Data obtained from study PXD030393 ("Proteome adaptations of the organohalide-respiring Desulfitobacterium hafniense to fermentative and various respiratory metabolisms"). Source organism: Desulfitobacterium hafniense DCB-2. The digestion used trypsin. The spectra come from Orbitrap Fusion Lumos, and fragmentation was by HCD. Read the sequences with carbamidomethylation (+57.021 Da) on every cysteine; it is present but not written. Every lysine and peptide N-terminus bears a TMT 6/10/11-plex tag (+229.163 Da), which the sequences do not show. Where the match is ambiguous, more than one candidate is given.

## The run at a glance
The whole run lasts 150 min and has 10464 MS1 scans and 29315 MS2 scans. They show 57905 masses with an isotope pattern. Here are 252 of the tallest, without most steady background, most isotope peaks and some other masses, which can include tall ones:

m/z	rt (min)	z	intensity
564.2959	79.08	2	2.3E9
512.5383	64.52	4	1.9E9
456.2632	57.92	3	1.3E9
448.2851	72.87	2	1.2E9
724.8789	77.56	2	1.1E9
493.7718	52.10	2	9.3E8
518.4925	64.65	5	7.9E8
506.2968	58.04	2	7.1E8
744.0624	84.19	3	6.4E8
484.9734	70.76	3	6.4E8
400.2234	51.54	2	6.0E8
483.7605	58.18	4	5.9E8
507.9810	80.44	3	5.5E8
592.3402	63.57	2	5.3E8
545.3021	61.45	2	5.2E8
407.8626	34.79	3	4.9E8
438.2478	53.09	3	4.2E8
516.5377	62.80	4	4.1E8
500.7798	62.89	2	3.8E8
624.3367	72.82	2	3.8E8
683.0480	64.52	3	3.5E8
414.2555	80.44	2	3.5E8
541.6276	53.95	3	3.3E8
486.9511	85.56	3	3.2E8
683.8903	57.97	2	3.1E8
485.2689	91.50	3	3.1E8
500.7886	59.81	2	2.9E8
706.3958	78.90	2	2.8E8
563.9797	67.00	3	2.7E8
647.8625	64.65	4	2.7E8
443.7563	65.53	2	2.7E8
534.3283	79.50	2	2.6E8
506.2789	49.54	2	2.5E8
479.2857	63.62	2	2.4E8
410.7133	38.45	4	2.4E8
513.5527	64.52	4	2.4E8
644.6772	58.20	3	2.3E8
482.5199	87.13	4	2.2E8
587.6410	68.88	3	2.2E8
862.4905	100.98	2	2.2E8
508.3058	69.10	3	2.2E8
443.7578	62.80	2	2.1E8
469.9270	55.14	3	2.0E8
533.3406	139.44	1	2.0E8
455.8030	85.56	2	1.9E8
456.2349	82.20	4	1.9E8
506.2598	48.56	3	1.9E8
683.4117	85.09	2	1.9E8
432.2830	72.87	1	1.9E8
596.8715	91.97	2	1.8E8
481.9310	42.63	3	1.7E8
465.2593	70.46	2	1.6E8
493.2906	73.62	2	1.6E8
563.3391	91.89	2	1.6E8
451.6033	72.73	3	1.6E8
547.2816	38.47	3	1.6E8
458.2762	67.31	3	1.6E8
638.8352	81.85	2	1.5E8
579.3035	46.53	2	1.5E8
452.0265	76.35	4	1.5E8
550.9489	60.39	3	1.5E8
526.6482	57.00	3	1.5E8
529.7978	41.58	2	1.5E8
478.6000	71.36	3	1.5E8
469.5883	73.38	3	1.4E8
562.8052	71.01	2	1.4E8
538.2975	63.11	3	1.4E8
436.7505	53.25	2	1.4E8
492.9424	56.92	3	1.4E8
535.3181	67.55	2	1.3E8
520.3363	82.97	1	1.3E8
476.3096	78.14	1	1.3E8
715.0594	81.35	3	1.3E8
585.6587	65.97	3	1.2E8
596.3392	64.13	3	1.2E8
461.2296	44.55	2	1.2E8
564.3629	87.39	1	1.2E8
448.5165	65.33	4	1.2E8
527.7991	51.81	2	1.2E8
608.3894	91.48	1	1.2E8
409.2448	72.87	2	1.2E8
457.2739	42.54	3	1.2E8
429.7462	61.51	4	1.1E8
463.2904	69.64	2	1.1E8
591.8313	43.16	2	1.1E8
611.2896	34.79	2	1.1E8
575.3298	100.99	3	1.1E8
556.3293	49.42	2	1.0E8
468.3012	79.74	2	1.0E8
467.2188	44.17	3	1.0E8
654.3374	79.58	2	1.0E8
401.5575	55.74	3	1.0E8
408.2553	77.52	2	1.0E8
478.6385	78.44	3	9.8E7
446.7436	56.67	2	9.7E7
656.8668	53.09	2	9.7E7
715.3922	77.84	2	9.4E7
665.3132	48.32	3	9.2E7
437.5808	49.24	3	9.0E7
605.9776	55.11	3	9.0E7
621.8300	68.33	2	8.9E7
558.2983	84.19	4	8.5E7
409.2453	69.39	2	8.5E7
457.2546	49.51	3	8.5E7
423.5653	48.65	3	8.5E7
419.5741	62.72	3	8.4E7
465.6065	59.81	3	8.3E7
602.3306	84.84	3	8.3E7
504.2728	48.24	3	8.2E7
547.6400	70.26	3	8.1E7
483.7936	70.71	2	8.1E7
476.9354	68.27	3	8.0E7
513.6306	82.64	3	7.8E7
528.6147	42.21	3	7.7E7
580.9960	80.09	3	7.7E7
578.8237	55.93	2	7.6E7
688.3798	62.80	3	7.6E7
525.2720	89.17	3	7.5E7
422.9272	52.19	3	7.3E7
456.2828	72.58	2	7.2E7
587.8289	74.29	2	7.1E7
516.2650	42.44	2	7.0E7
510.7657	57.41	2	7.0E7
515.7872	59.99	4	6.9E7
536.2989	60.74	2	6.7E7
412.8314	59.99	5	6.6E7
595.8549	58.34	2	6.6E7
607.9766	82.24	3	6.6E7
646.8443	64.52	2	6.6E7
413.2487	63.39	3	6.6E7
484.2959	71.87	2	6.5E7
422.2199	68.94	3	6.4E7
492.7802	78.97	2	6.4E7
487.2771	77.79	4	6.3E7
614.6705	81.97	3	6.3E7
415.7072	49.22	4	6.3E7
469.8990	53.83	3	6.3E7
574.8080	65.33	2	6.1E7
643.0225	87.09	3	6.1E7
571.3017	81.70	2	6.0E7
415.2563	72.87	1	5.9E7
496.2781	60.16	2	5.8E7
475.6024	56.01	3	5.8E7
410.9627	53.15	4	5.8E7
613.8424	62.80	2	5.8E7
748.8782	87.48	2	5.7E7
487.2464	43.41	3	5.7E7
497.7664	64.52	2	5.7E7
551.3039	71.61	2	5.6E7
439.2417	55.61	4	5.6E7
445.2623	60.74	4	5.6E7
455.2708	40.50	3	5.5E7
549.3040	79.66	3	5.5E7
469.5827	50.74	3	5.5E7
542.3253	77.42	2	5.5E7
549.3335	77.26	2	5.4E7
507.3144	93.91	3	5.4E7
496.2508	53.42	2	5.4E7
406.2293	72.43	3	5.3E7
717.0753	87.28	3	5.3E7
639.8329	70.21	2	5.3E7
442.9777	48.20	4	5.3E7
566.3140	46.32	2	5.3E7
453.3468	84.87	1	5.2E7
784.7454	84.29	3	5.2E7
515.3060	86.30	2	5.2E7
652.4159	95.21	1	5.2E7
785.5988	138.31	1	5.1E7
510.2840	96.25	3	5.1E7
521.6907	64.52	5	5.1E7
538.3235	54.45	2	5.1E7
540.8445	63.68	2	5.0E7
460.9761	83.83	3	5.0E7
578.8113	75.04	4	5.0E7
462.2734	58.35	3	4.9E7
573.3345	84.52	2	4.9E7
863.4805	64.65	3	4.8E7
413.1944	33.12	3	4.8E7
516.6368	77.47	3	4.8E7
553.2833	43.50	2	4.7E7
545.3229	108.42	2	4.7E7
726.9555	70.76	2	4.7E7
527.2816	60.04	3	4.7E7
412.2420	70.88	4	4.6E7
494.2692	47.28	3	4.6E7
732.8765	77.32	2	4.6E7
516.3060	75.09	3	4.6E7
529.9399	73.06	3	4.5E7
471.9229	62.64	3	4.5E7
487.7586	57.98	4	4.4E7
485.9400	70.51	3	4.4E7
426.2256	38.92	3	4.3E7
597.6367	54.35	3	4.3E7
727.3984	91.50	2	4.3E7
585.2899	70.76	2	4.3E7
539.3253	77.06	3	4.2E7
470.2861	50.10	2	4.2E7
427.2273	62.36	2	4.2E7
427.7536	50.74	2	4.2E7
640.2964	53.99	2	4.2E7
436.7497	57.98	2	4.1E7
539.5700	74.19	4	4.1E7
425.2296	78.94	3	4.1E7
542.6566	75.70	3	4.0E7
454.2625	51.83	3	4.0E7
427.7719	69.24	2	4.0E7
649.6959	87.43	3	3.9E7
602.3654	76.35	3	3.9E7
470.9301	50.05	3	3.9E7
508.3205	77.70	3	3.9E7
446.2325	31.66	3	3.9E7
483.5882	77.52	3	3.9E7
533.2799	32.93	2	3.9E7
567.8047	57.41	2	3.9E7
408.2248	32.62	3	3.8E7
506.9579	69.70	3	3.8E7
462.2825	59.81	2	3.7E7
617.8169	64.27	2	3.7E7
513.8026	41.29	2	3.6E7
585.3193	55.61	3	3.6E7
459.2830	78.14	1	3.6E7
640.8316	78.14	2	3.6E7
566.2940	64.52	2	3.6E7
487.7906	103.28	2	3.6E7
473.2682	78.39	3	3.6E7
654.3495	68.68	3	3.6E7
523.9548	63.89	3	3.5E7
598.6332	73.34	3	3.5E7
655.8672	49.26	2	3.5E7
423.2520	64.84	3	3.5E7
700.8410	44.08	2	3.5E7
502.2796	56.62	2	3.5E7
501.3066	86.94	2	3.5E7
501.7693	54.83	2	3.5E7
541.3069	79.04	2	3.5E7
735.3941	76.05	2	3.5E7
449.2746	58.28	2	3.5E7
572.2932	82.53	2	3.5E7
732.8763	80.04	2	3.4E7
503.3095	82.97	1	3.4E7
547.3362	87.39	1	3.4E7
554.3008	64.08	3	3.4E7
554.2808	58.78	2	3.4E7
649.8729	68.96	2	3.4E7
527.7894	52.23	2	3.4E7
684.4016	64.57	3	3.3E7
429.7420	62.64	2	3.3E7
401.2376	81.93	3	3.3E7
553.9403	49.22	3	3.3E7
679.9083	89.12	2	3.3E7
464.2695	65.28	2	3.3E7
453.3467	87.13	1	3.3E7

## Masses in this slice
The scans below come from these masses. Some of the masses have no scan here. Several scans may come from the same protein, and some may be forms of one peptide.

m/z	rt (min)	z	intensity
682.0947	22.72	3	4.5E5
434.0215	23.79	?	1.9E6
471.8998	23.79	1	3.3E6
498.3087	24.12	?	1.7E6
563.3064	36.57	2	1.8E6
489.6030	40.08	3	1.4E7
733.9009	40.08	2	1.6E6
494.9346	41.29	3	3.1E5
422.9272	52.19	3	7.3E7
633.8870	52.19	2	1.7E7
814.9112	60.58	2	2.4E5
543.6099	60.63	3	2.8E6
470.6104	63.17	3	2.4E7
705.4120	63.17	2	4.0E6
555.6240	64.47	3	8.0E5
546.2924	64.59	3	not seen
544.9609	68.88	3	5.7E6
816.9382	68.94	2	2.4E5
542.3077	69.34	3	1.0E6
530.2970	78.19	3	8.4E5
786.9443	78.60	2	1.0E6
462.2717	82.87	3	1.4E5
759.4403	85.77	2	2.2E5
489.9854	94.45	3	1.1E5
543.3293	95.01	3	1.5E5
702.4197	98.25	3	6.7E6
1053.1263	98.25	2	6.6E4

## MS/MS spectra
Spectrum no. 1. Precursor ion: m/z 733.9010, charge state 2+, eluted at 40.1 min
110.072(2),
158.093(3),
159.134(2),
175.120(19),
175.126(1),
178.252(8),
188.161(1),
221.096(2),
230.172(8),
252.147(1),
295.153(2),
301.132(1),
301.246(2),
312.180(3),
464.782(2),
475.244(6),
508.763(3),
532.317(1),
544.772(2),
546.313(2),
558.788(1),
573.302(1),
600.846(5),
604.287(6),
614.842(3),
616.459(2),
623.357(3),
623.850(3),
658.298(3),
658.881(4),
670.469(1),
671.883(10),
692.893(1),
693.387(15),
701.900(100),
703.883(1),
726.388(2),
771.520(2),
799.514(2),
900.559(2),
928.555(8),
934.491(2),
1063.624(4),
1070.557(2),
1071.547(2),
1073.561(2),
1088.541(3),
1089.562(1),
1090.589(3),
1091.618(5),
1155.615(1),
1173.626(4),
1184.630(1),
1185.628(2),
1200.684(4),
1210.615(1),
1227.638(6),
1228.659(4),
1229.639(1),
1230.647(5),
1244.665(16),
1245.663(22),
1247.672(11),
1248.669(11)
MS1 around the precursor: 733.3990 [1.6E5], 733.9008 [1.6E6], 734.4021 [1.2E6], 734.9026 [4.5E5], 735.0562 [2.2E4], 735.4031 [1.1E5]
ID: M[+15.9949]KEEYHR
Confidence: fairly high, 90%
Other candidates: none found
Protein: Iron (Metal) dependent repressor, DtxR family (Dhaf_3457, B8FQ14)
Marked peaks:
110.072,H immonium
158.093,y1-NH3
175.120,y1
230.172,tag ion
295.153,y2-NH3
312.180,y2
475.244,y3
604.287,y4
670.469,b2-CH4SO
701.900,precursor-CH4SO²⁺
799.514,b3-CH4SO
928.555,b4-CH4SO
1073.561,y6-NH3
1090.589,y6
1091.618,b5-CH4SO
1155.615,b5

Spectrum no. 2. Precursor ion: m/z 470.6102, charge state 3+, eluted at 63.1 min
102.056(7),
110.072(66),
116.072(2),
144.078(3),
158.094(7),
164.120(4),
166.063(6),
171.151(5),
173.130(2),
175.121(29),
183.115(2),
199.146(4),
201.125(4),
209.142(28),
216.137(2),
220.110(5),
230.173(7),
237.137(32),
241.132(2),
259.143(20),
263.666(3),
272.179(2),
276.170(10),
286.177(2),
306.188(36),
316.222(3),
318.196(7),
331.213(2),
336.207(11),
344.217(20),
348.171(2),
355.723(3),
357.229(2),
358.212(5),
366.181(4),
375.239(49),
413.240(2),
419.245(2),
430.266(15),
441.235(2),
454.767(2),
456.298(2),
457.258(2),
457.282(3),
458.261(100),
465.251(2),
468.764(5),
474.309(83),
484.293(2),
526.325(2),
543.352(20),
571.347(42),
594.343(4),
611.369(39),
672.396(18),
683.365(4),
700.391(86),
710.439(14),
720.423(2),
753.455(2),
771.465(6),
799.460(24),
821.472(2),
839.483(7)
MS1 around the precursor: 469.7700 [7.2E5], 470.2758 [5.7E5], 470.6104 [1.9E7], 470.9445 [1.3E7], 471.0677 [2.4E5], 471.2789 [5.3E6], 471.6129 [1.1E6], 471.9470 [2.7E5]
ID: NNLEVHVVTR
Confidence: high, 99%
Other candidates: none found
Protein: NAD-dependent epimerase/dehydratase (Dhaf_4183, B8FTU9)
Marked peaks:
102.056,E immonium
110.072,H immonium
158.094,y1-NH3
171.151,internal-VV-CO
173.130,internal-VT-CO
175.121,y1
183.115,internal-VT-H2O
199.146,internal-VV
201.125,internal-VT
209.142,internal-VH-CO
230.173,tag ion
237.137,internal-VH
259.143,y2-NH3
276.170,y2
306.188,y5²⁺
316.222,a1
318.196,y8³⁺
336.207,internal-VHV
344.217,b1
348.171,internal-EVH-H2O
355.723,y6²⁺
357.229,y3-H2O
358.212,y3-NH3
366.181,internal-EVH
375.239,y3
430.266,a2
441.235,b2-NH3
456.298,y4-H2O
457.282,y4-NH3
458.261,b2
465.251,internal-EVHV
468.764,b6²⁺
474.309,y4
543.352,a3
571.347,b3
594.343,y5-NH3
611.369,y5
672.396,a4
683.365,b4-NH3
700.391,b4
710.439,y6
771.465,a5
799.460,b5
821.472,y7-H2O
839.483,y7

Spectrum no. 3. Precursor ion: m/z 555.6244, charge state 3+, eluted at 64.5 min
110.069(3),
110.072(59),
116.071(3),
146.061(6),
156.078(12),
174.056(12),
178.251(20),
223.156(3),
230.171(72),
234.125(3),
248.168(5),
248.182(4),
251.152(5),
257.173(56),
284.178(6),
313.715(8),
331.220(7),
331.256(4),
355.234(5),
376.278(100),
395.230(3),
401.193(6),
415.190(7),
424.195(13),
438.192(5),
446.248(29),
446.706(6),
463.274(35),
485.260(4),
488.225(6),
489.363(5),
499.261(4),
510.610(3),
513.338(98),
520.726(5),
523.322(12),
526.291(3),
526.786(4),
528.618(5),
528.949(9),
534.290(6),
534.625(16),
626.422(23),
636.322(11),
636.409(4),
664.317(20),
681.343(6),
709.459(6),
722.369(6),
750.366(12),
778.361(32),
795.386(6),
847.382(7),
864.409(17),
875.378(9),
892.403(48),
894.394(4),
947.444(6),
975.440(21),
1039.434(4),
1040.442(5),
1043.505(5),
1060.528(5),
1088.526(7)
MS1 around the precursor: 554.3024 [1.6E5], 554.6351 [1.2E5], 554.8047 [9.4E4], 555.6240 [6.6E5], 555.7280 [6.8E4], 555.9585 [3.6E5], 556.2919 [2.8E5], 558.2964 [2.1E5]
ID: TDW[+31.9898]NNM[+15.9949]LHK
Confidence: fairly high, 90%
Other candidates: none found
Protein: Peptidase C14, ICE, catalytic subunit p20, active site (Dhaf_4147, B8FTR3)
Marked peaks:
110.072,H immonium
223.156,internal-LH-CO
230.171,tag ion
251.152,internal-LH
257.173,y2²⁺
313.715,y3²⁺
331.220,b1
376.278,y1
446.248,b2
513.338,y2
534.290,precursor-CH4SO³⁺
626.422,y3
636.322,a3
664.317,b3
709.459,y4-CH4SO
750.366,a4
778.361,b4
864.409,a5
875.378,b5-NH3
892.403,b5
975.440,b6-CH4SO
1039.434,b6
1040.442,b6 M+1
1088.526,b7-CH4SO

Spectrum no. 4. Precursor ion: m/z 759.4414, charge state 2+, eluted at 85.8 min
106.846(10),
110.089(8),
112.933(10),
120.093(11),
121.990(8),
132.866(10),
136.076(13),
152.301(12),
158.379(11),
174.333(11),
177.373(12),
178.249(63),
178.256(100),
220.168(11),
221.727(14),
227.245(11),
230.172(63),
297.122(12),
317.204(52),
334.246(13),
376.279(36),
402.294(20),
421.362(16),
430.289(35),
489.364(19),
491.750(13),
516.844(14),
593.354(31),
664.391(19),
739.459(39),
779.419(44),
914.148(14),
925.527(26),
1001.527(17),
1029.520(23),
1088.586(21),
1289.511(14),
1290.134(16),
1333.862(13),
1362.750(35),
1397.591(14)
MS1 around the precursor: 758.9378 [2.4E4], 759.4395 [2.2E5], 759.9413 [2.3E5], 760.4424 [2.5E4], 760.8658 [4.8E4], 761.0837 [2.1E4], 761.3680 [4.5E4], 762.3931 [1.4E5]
ID: SIYADSYLK
Confidence: high, 99%
Other candidates: none found
Protein: Dihydropteroate synthase DHPS (Dhaf_2792, B8FX97)
Marked peaks:
136.076,Y immonium
230.172,tag ion
317.204,b1
376.279,y1
402.294,a2
430.289,b2
489.364,y2
593.354,b3
664.391,b4
739.459,y4
779.419,b5
925.527,y6
1001.527,a7
1029.520,b7
1088.586,y7

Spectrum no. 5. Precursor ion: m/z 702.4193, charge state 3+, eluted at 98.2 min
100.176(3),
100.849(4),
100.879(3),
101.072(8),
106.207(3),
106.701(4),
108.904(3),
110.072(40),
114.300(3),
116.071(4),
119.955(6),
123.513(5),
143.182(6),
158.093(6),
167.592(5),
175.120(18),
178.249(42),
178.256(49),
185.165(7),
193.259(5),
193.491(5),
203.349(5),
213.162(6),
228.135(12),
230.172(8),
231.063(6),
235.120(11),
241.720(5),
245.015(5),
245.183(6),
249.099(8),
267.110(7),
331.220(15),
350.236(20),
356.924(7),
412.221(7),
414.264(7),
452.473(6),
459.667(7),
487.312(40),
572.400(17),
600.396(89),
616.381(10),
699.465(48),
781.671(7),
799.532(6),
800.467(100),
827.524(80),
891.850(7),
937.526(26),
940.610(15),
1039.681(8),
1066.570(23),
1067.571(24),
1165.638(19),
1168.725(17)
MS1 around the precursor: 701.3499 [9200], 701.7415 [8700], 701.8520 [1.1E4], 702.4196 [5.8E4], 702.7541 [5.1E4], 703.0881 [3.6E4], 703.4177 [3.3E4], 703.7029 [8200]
ID: TVGIVQIVEHPSLNTIR
Confidence: high, 99%
Other candidates: none found
Protein: ABC transporter substrate-binding protein (Dhaf_4553, B8FWQ6)
Marked peaks:
101.072,Q immonium
110.072,H immonium
158.093,y1-NH3
175.120,y1
185.165,internal-IV-CO
213.162,internal-IV
228.135,internal-VQ
230.172,tag ion
235.120,internal-HP
249.099,internal-EH-H2O
267.110,internal-EH
331.220,b1
412.221,internal-PSLN
487.312,b3
572.400,a4
600.396,b4
616.381,y5
699.465,b5
799.532,a6
800.467,y7
827.524,b6
937.526,y8
940.610,b7
1039.681,b8
1066.570,y9
1067.571,y9 M+1
1165.638,y10
1168.725,b9

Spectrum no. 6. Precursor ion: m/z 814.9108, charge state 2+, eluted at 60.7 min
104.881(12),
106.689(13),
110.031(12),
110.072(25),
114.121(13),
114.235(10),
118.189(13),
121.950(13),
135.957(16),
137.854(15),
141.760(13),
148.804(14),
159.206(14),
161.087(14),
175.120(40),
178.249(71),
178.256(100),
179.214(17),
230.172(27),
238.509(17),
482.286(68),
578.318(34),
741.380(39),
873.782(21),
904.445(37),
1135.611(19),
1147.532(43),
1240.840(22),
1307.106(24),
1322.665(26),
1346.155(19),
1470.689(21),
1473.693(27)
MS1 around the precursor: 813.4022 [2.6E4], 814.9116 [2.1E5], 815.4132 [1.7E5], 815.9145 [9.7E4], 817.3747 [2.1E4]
ID: GYQYYQDGHIR
Confidence: high, 99%
Other candidates: none found
Protein: Zinc finger SWIM domain protein (Dhaf_2005, B8FRC7)
Marked peaks:
110.072,H immonium
175.120,y1
230.172,tag ion
482.286,y4
578.318,b3
741.380,b4
904.445,b5
1147.532,b7

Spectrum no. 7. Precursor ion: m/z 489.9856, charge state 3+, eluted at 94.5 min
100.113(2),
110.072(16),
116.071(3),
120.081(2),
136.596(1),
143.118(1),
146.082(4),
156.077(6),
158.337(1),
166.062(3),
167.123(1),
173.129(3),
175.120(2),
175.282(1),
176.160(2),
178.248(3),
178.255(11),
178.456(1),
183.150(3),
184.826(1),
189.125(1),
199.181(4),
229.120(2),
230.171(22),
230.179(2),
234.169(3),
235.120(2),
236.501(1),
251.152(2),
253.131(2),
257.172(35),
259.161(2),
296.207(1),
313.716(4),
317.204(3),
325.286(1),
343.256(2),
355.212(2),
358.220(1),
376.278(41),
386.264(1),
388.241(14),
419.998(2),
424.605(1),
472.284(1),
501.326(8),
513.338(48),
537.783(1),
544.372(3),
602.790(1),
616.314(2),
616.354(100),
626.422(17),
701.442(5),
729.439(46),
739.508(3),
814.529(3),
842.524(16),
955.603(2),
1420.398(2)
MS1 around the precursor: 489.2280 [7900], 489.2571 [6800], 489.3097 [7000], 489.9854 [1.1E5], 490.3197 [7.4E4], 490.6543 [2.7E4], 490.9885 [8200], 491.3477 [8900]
ID: SAIDLIIHK
Confidence: high, 99%
Other candidates: none found
Protein: dTDP-glucose 4,6-dehydratase (Dhaf_4468, B8FVR9)
Marked peaks:
110.072,H immonium
229.120,internal-ID
230.171,tag ion
251.152,internal-IH
257.172,y2²⁺
313.716,y3²⁺
317.204,b1
376.278,y1
388.241,b2
501.326,b3
513.338,y2
616.354,b4
626.422,y3
701.442,a5
729.439,b5
739.508,y4
814.529,a6
842.524,b6
955.603,b7

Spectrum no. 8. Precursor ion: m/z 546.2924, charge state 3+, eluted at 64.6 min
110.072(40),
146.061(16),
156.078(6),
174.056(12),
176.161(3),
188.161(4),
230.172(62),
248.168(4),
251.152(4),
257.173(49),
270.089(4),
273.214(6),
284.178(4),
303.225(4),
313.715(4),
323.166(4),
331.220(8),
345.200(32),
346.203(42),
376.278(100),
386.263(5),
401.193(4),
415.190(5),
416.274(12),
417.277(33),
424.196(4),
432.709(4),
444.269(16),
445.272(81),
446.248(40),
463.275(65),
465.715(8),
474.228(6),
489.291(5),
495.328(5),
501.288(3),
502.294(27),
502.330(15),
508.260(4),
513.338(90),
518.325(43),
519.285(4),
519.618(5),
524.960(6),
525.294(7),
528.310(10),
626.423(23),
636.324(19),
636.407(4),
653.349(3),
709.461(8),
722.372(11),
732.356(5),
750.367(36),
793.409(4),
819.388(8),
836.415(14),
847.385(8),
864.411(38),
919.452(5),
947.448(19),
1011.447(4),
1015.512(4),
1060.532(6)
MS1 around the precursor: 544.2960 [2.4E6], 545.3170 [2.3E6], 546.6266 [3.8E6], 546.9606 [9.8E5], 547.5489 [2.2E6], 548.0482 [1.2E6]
Compared with scan 3, this peptide measures about 28.00 Da lighter. Recurring here: scan 3's b1, b2, y1, y2, y2²⁺, y3 and y3²⁺. Shifted by that mass: scan 3's b3 to 636.324, b4 to 750.367, b5 to 864.411, b6 to 1011.447.
ID: TDW[+3.9949]NNM[+15.9949]LHK
Confidence: fairly high, 90%
Other candidates: none found
Protein: Peptidase C14, ICE, catalytic subunit p20, active site (Dhaf_4147, B8FTR3)
Marked peaks:
110.072,H immonium
230.172,tag ion
251.152,internal-LH
257.173,y2²⁺
303.225,a1
313.715,y3²⁺
331.220,b1
376.278,y1
446.248,b2
495.328,y2-H2O
513.338,y2
524.960,precursor-CH4SO³⁺
525.294,precursor-CH4SO³⁺ M+1
626.423,y3
636.324,b3
709.461,y4-CH4SO
722.372,a4
732.356,b4-H2O
750.367,b4
836.415,a5
847.385,b5-NH3
864.411,b5
947.448,b6-CH4SO
1011.447,b6
1060.532,b7-CH4SO

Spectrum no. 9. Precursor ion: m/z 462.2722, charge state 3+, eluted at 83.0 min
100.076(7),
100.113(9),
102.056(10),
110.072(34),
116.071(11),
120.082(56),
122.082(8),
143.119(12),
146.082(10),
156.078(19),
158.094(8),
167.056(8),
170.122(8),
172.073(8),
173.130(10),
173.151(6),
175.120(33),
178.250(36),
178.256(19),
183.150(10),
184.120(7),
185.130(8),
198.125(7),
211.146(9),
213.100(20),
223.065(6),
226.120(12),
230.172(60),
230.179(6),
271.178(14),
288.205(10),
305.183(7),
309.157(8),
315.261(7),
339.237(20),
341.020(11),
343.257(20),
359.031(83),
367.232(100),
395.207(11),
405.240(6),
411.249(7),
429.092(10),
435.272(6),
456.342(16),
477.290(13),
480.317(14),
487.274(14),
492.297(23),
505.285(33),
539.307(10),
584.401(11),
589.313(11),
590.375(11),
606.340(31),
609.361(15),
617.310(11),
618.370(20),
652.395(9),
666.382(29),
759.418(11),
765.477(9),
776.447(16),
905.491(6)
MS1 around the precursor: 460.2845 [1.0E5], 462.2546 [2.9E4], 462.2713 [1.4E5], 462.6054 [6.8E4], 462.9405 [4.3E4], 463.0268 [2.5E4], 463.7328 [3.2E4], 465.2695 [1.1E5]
ID: HIEGINGFLR
Confidence: high, 99%
Other candidates: none found
Protein: Peptidase C14, ICE, catalytic subunit p20, active site (Dhaf_4147, B8FTR3)
Marked peaks:
102.056,E immonium
110.072,H immonium
120.082,F immonium
158.094,y1-NH3
172.073,internal-NG
175.120,y1
184.120,b1²⁺
230.172,tag ion
271.178,y2-NH3
288.205,y2
305.183,b3²⁺
339.237,a1
367.232,b1
435.272,y3
480.317,b2
492.297,y4
589.313,y5-NH3
606.340,y5
609.361,b3
666.382,b4
759.418,y7-NH3
776.447,y7
905.491,y8

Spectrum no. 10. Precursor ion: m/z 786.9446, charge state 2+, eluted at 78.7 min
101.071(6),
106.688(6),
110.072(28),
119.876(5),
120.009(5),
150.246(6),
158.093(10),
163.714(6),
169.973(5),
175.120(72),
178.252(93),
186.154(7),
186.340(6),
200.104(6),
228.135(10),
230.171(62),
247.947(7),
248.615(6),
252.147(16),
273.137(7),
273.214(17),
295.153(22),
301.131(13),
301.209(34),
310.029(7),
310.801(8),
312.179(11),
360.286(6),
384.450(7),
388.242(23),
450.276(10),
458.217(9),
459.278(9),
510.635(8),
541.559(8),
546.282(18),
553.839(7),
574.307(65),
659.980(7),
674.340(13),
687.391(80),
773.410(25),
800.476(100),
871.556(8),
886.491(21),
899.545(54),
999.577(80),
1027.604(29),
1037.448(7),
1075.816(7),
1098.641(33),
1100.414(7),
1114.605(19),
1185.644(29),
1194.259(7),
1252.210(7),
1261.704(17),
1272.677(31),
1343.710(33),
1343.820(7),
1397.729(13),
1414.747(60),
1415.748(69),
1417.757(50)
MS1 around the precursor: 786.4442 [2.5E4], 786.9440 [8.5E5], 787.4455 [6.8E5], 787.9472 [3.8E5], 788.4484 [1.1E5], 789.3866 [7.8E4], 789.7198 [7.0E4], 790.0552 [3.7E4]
ID: ASADLLVQAYHR
Confidence: high, 99%
Other candidates: none found
Protein: dTDP-glucose 4,6-dehydratase (Dhaf_4468, B8FVR9)
Marked peaks:
101.071,Q immonium
110.072,H immonium
158.093,y1-NH3
175.120,y1
200.104,internal-QA
228.135,internal-VQ
230.171,tag ion
273.137,internal-YH-CO
273.214,a1
295.153,y2-NH3
301.131,internal-YH
301.209,b1
312.179,y2
388.242,b2
458.217,y3-NH3
459.278,b3
546.282,y4
574.307,b4
674.340,y5
687.391,b5
773.410,y6
800.476,b6
886.491,y7
899.545,b7
999.577,y8
1027.604,b8
1098.641,b9
1114.605,y9
1185.644,y10
1261.704,b10
1272.677,y11

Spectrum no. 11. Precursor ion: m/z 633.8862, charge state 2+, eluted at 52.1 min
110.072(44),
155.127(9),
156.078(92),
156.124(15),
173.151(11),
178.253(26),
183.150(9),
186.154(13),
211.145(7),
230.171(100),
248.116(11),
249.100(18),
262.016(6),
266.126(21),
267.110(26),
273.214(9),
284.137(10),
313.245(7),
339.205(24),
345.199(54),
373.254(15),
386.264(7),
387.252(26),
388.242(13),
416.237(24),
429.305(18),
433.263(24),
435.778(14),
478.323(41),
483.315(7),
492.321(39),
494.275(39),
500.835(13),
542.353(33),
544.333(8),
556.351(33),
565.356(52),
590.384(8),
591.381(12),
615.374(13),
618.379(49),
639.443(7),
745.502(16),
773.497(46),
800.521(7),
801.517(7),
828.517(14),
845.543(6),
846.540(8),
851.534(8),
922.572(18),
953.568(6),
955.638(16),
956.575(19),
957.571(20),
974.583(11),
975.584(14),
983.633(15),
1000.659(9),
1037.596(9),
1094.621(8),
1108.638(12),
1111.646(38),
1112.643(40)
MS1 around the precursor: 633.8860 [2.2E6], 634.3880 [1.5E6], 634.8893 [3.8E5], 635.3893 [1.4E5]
ID: DAKPLQH
Confidence: high, 99%
Other candidates: none found
Protein: Dihydropteroate synthase DHPS (Dhaf_2792, B8FX97)
Marked peaks:
110.072,H immonium
156.078,y1
230.171,tag ion
266.126,y2-H2O
267.110,y2-NH3
284.137,y2
339.205,internal-PLQ
345.199,b1
388.242,a2
416.237,b2
435.778,b4²⁺
483.315,b5-H2O²⁺
492.321,b5²⁺
494.275,y4
556.351,b6²⁺
639.443,internal-AKPL
745.502,a3
773.497,b3
851.534,y5
922.572,y6
955.638,a5
983.633,b5

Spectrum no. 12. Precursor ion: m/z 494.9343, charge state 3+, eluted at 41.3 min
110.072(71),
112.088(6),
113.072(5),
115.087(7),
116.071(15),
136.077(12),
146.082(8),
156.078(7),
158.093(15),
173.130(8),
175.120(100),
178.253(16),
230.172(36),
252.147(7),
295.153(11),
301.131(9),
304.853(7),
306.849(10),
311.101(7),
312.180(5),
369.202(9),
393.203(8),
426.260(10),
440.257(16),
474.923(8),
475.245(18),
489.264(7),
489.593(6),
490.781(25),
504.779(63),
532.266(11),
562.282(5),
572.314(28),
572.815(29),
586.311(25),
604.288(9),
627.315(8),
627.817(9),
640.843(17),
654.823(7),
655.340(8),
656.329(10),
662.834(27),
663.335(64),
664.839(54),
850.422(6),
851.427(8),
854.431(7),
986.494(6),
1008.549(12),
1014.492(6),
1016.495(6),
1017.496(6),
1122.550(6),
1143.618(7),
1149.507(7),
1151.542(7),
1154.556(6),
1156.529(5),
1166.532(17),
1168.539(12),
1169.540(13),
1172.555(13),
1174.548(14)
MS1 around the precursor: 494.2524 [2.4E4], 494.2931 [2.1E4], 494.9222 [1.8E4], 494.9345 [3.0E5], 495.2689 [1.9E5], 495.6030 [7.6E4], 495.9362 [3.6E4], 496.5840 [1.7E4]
Against scan 1, this peptide measures about 15.99 Da heavier. Recurring here: that scan's y1, y2, y3 and y4.
ID: M[+31.9898]KEEYHR
Confidence: fairly high, 90%
Other candidates: none found
Protein: Iron (Metal) dependent repressor, DtxR family (Dhaf_3457, B8FQ14)
Marked peaks:
110.072,H immonium
112.088,R-NH3 immonium
136.077,Y immonium
158.093,y1-NH3
175.120,y1
230.172,tag ion
295.153,y2-NH3
312.180,y2
393.203,b1
440.257,b3²⁺
475.245,y3
504.779,b4²⁺
586.311,b5²⁺
604.288,y4
1008.549,b4

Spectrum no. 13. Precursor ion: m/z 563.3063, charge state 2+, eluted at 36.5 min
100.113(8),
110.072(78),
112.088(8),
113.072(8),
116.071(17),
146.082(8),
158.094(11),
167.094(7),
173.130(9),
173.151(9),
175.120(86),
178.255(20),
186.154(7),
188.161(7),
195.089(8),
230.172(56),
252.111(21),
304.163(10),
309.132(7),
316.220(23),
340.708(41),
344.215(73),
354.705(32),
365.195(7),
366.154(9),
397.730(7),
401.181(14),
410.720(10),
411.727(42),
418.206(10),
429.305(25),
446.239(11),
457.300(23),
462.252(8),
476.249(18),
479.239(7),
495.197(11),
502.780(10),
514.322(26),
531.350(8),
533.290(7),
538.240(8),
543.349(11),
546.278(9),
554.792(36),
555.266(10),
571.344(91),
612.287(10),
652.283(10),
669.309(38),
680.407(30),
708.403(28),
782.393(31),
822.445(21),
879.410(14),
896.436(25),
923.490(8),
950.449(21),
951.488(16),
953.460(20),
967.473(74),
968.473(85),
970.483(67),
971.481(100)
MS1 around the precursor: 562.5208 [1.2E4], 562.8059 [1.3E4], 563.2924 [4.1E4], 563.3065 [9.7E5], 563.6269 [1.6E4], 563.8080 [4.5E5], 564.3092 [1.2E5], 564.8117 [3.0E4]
ID: NIGGHNER
Confidence: high, 99%
Other candidates: none found
Protein: dTDP-glucose 4,6-dehydratase (Dhaf_4468, B8FVR9)
Marked peaks:
110.072,H immonium
112.088,R-NH3 immonium
158.094,y1-NH3
167.094,internal-GH-CO
175.120,y1
195.089,internal-GH
230.172,tag ion
252.111,internal-HN
304.163,y2
309.132,internal-GHN
316.220,a1
344.215,b1
354.705,b5²⁺
365.195,internal-IGGH
366.154,internal-GGHN
401.181,y3-NH3
411.727,b6²⁺
418.206,y3
429.305,a2
457.300,b2
476.249,b7²⁺
514.322,b3
538.240,y4-NH3
543.349,a4
554.792,precursor-NH3²⁺
555.266,y4
571.344,b4
612.287,y5
652.283,y6-NH3
669.309,y6
680.407,a5
708.403,b5
782.393,y7
822.445,b6
923.490,a7
951.488,b7

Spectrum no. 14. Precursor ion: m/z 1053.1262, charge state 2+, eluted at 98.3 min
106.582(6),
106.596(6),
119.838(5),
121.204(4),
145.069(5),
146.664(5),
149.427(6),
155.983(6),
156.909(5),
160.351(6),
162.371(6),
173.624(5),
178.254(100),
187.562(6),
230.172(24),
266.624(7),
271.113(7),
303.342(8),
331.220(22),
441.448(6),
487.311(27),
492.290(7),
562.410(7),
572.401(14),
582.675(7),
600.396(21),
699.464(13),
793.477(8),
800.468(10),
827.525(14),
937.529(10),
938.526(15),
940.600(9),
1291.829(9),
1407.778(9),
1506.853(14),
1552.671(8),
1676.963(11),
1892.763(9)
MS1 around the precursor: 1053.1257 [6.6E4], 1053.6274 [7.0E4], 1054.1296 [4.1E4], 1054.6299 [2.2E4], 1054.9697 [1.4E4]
Same neutral mass as scan 5, in a different charge state and at about the same time. Shared peaks include that scan's b1, b3, b4, b5, b6, b7, y7 and y8.
ID: TVGIVQIVEHPSLNTIR
Confidence: high, 99%
Other candidates: none found
Protein: ABC transporter substrate-binding protein (Dhaf_4553, B8FWQ6)
Marked peaks:
230.172,tag ion
331.220,b1
487.311,b3
572.401,a4
600.396,b4
699.464,b5
800.468,y7
827.525,b6
937.529,y8
940.600,b7

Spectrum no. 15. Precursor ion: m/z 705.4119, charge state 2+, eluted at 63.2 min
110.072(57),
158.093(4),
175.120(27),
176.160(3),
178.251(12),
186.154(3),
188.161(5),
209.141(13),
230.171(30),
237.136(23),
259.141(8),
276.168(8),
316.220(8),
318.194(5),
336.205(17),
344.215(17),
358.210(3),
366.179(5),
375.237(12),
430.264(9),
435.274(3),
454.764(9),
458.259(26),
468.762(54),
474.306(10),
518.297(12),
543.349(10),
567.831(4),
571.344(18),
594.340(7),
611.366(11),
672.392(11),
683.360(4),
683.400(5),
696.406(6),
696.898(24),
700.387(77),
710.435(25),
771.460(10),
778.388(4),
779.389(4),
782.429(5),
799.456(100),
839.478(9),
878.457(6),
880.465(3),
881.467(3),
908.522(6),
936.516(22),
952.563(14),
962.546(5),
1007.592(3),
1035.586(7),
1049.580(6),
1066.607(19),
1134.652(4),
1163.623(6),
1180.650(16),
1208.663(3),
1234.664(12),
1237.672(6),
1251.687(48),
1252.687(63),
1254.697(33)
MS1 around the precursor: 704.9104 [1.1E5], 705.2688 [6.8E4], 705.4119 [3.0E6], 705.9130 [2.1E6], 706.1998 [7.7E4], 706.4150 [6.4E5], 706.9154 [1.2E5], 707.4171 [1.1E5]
The same neutral mass as scan 2, in a different charge state and at about the same time. Shared peaks include scan 2's b6²⁺, y1, y2, y3, y4, y5, y6 and y7.
ID: NNLEVHVVTR
Confidence: high, 99%
Other candidates: none found
Protein: NAD-dependent epimerase/dehydratase (Dhaf_4183, B8FTU9)
Marked peaks:
110.072,H immonium
158.093,y1-NH3
175.120,y1
209.141,internal-VH-CO
230.171,tag ion
237.136,internal-VH
259.141,y2-NH3
276.168,y2
316.220,a1
336.205,internal-VHV
344.215,b1
358.210,y3-NH3
366.179,internal-EVH
375.237,y3
430.264,a2
435.274,internal-VHVV
458.259,b2
468.762,b6²⁺
474.306,y4
518.297,b7²⁺
543.349,a3
567.831,b8²⁺
571.344,b3
594.340,y5-NH3
611.366,y5
672.392,a4
683.360,b4-NH3
696.406,precursor-H2O²⁺
696.898,precursor-NH3²⁺
700.387,b4
710.435,y6
771.460,a5
782.429,b5-NH3
799.456,b5
839.478,y7
908.522,a6
936.516,b6
952.563,y8
1007.592,a7
1035.586,b7
1049.580,y9-NH3
1066.607,y9
1134.652,b8

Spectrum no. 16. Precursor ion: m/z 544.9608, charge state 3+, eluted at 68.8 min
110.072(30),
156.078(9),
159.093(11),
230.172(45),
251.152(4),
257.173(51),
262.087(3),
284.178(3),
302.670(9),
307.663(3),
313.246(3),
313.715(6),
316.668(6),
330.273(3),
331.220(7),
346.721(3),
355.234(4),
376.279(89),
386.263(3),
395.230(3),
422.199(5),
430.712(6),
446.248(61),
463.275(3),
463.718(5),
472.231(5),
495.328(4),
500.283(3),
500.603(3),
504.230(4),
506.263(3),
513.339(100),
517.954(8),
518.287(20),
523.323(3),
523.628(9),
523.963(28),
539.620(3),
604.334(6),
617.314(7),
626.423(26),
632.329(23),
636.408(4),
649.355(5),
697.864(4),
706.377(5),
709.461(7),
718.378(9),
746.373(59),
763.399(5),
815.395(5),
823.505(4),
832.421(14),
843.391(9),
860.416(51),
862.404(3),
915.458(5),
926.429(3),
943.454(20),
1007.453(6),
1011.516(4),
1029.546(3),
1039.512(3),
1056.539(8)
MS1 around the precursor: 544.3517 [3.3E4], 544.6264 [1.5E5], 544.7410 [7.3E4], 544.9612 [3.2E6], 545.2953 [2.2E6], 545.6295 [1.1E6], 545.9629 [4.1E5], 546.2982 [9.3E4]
Against scan 8, this peptide measures about 3.99 Da lighter. The peaks in common include scan 8's b1, b2, y1, y2, y2²⁺, y3 and y3²⁺. Moved by the same mass: scan 8's b3 to 632.329, b4 to 746.373, b5 to 860.416, b6 to 1007.453.
ID: TDWNNM[+15.9949]LHK
Confidence: high, 99%
Other candidates: none found
Protein: Peptidase C14, ICE, catalytic subunit p20, active site (Dhaf_4147, B8FTR3)
Marked peaks:
110.072,H immonium
159.093,W immonium
230.172,tag ion
251.152,internal-LH
257.173,y2²⁺
262.087,internal-NM[+15.9949]
313.715,y3²⁺
331.220,b1
376.279,y1
446.248,b2
495.328,y2-H2O
513.339,y2
523.628,precursor-CH4SO³⁺
604.334,a3
626.423,y3
632.329,b3
709.461,y4-CH4SO
718.378,a4
746.373,b4
823.505,y5-CH4SO
832.421,a5
843.391,b5-NH3
860.416,b5
943.454,b6-CH4SO
1007.453,b6
1056.539,b7-CH4SO

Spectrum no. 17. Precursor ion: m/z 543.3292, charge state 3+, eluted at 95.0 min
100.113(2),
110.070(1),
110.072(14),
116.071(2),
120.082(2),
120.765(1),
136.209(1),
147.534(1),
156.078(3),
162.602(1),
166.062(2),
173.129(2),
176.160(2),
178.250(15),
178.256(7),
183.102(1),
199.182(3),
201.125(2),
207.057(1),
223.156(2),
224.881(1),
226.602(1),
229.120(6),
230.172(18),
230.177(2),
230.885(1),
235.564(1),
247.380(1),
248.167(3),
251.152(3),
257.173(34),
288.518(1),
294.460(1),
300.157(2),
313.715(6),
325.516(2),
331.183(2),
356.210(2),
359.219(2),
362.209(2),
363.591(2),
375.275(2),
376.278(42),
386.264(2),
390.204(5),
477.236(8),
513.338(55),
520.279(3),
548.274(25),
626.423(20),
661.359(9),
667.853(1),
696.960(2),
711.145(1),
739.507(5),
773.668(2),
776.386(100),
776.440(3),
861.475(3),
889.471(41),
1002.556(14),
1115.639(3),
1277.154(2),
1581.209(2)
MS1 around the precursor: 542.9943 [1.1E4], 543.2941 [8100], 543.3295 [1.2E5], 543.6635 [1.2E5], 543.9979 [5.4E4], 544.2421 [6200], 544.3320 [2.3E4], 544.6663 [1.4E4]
Relative to scan 7, the neutral mass is about 160.03 Da heavier. Shared peaks include that scan's y1, y2, y2²⁺, y3, y3²⁺ and y4. Shifted by that mass: that scan's b1 to 477.236 (b2 here), b2 to 548.274 (b3 here), b3 to 661.359 (b4 here), b4 to 776.386 (b5 here), b5 to 889.471 (b6 here).
ID: CSAIDLIIHK
Confidence: high, 99%
Other candidates: none found
Protein: dTDP-glucose 4,6-dehydratase (Dhaf_4468, B8FVR9)
Marked peaks:
110.072,H immonium
201.125,internal-ID-CO
223.156,internal-IH-CO
229.120,internal-ID
230.172,tag ion
251.152,internal-IH
257.173,y2²⁺
300.157,internal-AID
313.715,y3²⁺
362.209,a1
376.278,y1
390.204,b1
477.236,b2
513.338,y2
520.279,a3
548.274,b3
626.423,y3
661.359,b4
739.507,y4
776.386,b5
861.475,a6
889.471,b6
1002.556,b7
1115.639,b8

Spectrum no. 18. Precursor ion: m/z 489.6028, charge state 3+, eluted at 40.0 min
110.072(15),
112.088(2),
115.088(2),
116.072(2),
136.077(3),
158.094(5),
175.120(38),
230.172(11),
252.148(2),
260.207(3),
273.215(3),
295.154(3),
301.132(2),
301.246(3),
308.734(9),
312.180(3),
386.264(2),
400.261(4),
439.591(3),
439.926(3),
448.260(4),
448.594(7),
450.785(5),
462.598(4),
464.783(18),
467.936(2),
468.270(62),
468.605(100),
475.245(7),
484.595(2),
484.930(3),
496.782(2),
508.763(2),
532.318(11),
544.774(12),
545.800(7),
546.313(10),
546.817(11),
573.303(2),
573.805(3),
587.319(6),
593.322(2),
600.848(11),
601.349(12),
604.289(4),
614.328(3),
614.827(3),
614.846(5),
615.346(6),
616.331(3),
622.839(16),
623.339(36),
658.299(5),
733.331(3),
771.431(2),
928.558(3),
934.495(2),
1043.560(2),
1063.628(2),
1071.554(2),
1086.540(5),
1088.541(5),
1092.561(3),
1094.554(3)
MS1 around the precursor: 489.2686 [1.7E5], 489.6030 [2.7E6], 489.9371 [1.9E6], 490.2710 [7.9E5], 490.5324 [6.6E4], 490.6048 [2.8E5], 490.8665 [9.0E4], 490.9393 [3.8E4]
The same neutral mass as scan 1, in a different charge state and at about the same time. The peaks in common include scan 1's y1, y2, y3 and y4.
ID: M[+15.9949]KEEYHR
Confidence: high, 99%
Other candidates: none found
Protein: Iron (Metal) dependent repressor, DtxR family (Dhaf_3457, B8FQ14)
Marked peaks:
110.072,H immonium
112.088,R-NH3 immonium
136.077,Y immonium
158.094,y1-NH3
175.120,y1
230.172,tag ion
295.154,y2-NH3
312.180,y2
468.270,precursor-CH4SO³⁺
468.605,precursor-CH4SO³⁺ M+1
475.245,y3
496.782,b4²⁺
545.800,y6²⁺
604.289,y4
733.331,y5
928.558,b4-CH4SO

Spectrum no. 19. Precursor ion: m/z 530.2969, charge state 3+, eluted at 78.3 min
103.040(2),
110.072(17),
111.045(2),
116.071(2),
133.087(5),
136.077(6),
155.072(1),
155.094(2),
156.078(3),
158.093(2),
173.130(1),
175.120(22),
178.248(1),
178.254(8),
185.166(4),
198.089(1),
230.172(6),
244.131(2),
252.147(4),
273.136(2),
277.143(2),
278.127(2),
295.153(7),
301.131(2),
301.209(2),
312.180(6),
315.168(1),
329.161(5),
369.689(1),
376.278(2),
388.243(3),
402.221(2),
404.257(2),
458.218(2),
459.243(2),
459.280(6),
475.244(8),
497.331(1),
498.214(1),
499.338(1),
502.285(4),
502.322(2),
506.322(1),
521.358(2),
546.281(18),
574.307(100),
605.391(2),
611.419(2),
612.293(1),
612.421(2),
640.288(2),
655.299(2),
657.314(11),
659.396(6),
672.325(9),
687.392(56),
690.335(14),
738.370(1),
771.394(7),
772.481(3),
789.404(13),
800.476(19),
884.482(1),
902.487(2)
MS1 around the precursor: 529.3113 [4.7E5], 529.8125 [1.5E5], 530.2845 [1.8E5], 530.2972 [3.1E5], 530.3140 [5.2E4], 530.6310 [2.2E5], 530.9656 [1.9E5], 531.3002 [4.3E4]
ID: none found

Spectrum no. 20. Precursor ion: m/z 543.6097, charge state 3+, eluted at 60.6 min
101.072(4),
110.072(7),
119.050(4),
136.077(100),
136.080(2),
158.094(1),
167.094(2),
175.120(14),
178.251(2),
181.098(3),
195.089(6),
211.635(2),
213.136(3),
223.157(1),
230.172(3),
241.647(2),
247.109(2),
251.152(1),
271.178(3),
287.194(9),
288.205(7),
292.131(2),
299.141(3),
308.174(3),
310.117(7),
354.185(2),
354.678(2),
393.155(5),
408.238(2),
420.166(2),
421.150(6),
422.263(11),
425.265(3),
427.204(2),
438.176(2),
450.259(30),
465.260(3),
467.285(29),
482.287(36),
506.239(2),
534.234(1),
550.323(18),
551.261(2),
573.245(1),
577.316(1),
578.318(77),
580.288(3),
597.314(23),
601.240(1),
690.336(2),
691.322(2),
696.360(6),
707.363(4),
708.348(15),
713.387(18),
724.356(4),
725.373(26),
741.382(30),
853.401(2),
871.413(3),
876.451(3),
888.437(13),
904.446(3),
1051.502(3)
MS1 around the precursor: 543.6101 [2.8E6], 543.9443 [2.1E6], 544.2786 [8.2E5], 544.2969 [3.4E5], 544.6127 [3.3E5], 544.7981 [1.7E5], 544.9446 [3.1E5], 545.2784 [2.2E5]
The same neutral mass as scan 6, in a different charge state and at about the same time. Shared peaks include that scan's b3, b4, b5, y1 and y4.
ID: GYQYYQDGHIR
Confidence: high, 99%
Other candidates: none found
Protein: Zinc finger SWIM domain protein (Dhaf_2005, B8FRC7)
Marked peaks:
101.072,Q immonium
110.072,H immonium
136.077,Y immonium
158.094,y1-NH3
167.094,internal-GH-CO
175.120,y1
195.089,internal-GH
213.136,y3²⁺
223.157,internal-HI-CO
230.172,tag ion
241.647,y4²⁺
251.152,internal-HI
271.178,y2-NH3
287.194,b1
288.205,y2
292.131,internal-YQ
308.174,internal-GHI
310.117,internal-DGH
354.185,y6-H2O²⁺
354.678,y6-NH3²⁺
408.238,y3-NH3
422.263,a2
425.265,y3
438.176,internal-QDGH
450.259,b2
465.260,y4-NH3
482.287,y4
550.323,a3
578.318,b3
580.288,y5-NH3
597.314,y5
707.363,y6-H2O
708.348,y6-NH3
713.387,a4
724.356,b4-NH3
725.373,y6
741.382,b4
871.413,y7-NH3
876.451,a5
888.437,y7
904.446,b5
1051.502,y8

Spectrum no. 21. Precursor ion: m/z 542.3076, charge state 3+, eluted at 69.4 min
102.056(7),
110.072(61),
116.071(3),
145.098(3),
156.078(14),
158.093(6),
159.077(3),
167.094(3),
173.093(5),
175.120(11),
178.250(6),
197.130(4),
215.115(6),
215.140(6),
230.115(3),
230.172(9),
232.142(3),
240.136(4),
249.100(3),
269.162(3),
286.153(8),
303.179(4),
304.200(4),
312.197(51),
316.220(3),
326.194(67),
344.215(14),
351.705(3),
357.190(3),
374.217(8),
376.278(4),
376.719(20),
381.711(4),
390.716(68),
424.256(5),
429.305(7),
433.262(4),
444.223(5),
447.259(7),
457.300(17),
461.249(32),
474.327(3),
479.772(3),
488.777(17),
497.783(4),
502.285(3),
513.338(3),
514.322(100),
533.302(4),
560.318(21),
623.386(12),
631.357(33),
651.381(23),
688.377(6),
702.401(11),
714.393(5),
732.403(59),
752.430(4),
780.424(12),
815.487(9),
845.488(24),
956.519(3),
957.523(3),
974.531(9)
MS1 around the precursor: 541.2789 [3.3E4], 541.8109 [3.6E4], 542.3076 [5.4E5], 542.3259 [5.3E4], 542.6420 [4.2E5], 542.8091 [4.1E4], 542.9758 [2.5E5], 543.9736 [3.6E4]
ID: NLGHEITAVSAAGR
Confidence: high, 99%
Other candidates: none found
Protein: histidine kinase (Dhaf_0522, B8FUU3)
Marked peaks:
102.056,E immonium
110.072,H immonium
145.098,internal-TA-CO
158.093,y1-NH3
159.077,internal-SA
173.093,internal-TA
175.120,y1
197.130,internal-IT-H2O
215.115,y2-NH3
215.140,internal-IT
230.115,internal-SAA
230.172,tag ion
232.142,y2
286.153,y3-NH3
303.179,y3
316.220,a1
326.194,b4²⁺
344.215,b1
357.190,y4-NH3
374.217,y4
381.711,b5-H2O²⁺
390.716,b5²⁺
429.305,a2
444.223,y5-NH3
447.259,b6²⁺
457.300,b2
461.249,y5
488.777,b7-H2O²⁺
497.783,b7²⁺
514.322,b3
533.302,b8²⁺
560.318,y6
623.386,a4
631.357,y7
651.381,b4
688.377,b12-H2O²⁺
714.393,y8-H2O
732.403,y8
752.430,a5
780.424,b5
845.488,y9
956.519,y10-H2O
957.523,y10-H2O M+1
974.531,y10

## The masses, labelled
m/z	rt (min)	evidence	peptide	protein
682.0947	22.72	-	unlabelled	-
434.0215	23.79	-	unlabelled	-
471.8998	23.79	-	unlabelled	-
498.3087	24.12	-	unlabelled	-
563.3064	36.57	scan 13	NIGGHNER	dTDP-glucose 4,6-dehydratase (B8FVR9)
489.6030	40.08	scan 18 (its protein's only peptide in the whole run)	M[+15.9949]KEEYHR	Iron (Metal) dependent repressor, DtxR family (B8FQ14) (rests on one peptide)
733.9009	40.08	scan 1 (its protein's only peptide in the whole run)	M[+15.9949]KEEYHR	Iron (Metal) dependent repressor, DtxR family (B8FQ14) (rests on one peptide)
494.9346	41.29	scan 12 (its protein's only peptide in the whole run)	M[+31.9898]KEEYHR	Iron (Metal) dependent repressor, DtxR family (B8FQ14) (rests on one peptide)
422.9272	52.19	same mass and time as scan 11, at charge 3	DAKPLQH	Dihydropteroate synthase DHPS (B8FX97)
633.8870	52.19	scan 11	DAKPLQH	Dihydropteroate synthase DHPS (B8FX97)
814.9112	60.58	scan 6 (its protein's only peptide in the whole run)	GYQYYQDGHIR	Zinc finger SWIM domain protein (B8FRC7) (rests on one peptide)
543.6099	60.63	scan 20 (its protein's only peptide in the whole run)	GYQYYQDGHIR	Zinc finger SWIM domain protein (B8FRC7) (rests on one peptide)
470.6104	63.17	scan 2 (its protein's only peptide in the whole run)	NNLEVHVVTR	NAD-dependent epimerase/dehydratase (B8FTU9) (rests on one peptide)
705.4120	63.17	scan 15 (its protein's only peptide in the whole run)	NNLEVHVVTR	NAD-dependent epimerase/dehydratase (B8FTU9) (rests on one peptide)
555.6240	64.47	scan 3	TDW[+31.9898]NNM[+15.9949]LHK	Peptidase C14, ICE, catalytic subunit p20, active site (B8FTR3)
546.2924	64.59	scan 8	TDW[+3.9949]NNM[+15.9949]LHK	Peptidase C14, ICE, catalytic subunit p20, active site (B8FTR3)
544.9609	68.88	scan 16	TDWNNM[+15.9949]LHK	Peptidase C14, ICE, catalytic subunit p20, active site (B8FTR3)
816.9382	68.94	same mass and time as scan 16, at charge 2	TDWNNM[+15.9949]LHK	Peptidase C14, ICE, catalytic subunit p20, active site (B8FTR3)
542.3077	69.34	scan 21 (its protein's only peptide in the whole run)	NLGHEITAVSAAGR	histidine kinase (B8FUU3) (rests on one peptide)
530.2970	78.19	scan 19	unlabelled	-
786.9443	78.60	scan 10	ASADLLVQAYHR	dTDP-glucose 4,6-dehydratase (B8FVR9)
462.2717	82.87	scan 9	HIEGINGFLR	Peptidase C14, ICE, catalytic subunit p20, active site (B8FTR3)
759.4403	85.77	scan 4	SIYADSYLK	Dihydropteroate synthase DHPS (B8FX97)
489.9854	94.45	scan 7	SAIDLIIHK	dTDP-glucose 4,6-dehydratase (B8FVR9)
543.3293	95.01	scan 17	CSAIDLIIHK	dTDP-glucose 4,6-dehydratase (B8FVR9)
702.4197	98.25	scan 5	TVGIVQIVEHPSLNTIR	ABC transporter substrate-binding protein (B8FWQ6)
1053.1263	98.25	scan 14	TVGIVQIVEHPSLNTIR	ABC transporter substrate-binding protein (B8FWQ6)

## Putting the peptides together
- Scans 3, 8, 9 and 16: 2 peptides of Peptidase C14, ICE, catalytic subunit p20, active site (Dhaf_4147, B8FTR3). These scans cover residues 2-10 and 403-412 of its 433 residues.
- Scans 4 and 11: 2 peptides of Dihydropteroate synthase DHPS (Dhaf_2792, B8FX97). These scans cover residues 23-29 and 251-259 of its 264 residues.
- Scans 7, 10, 13 and 17: 4 peptides of dTDP-glucose 4,6-dehydratase (Dhaf_4468, B8FVR9). These scans cover residues 158-169, 226-235 and 243-250 of its 337 residues.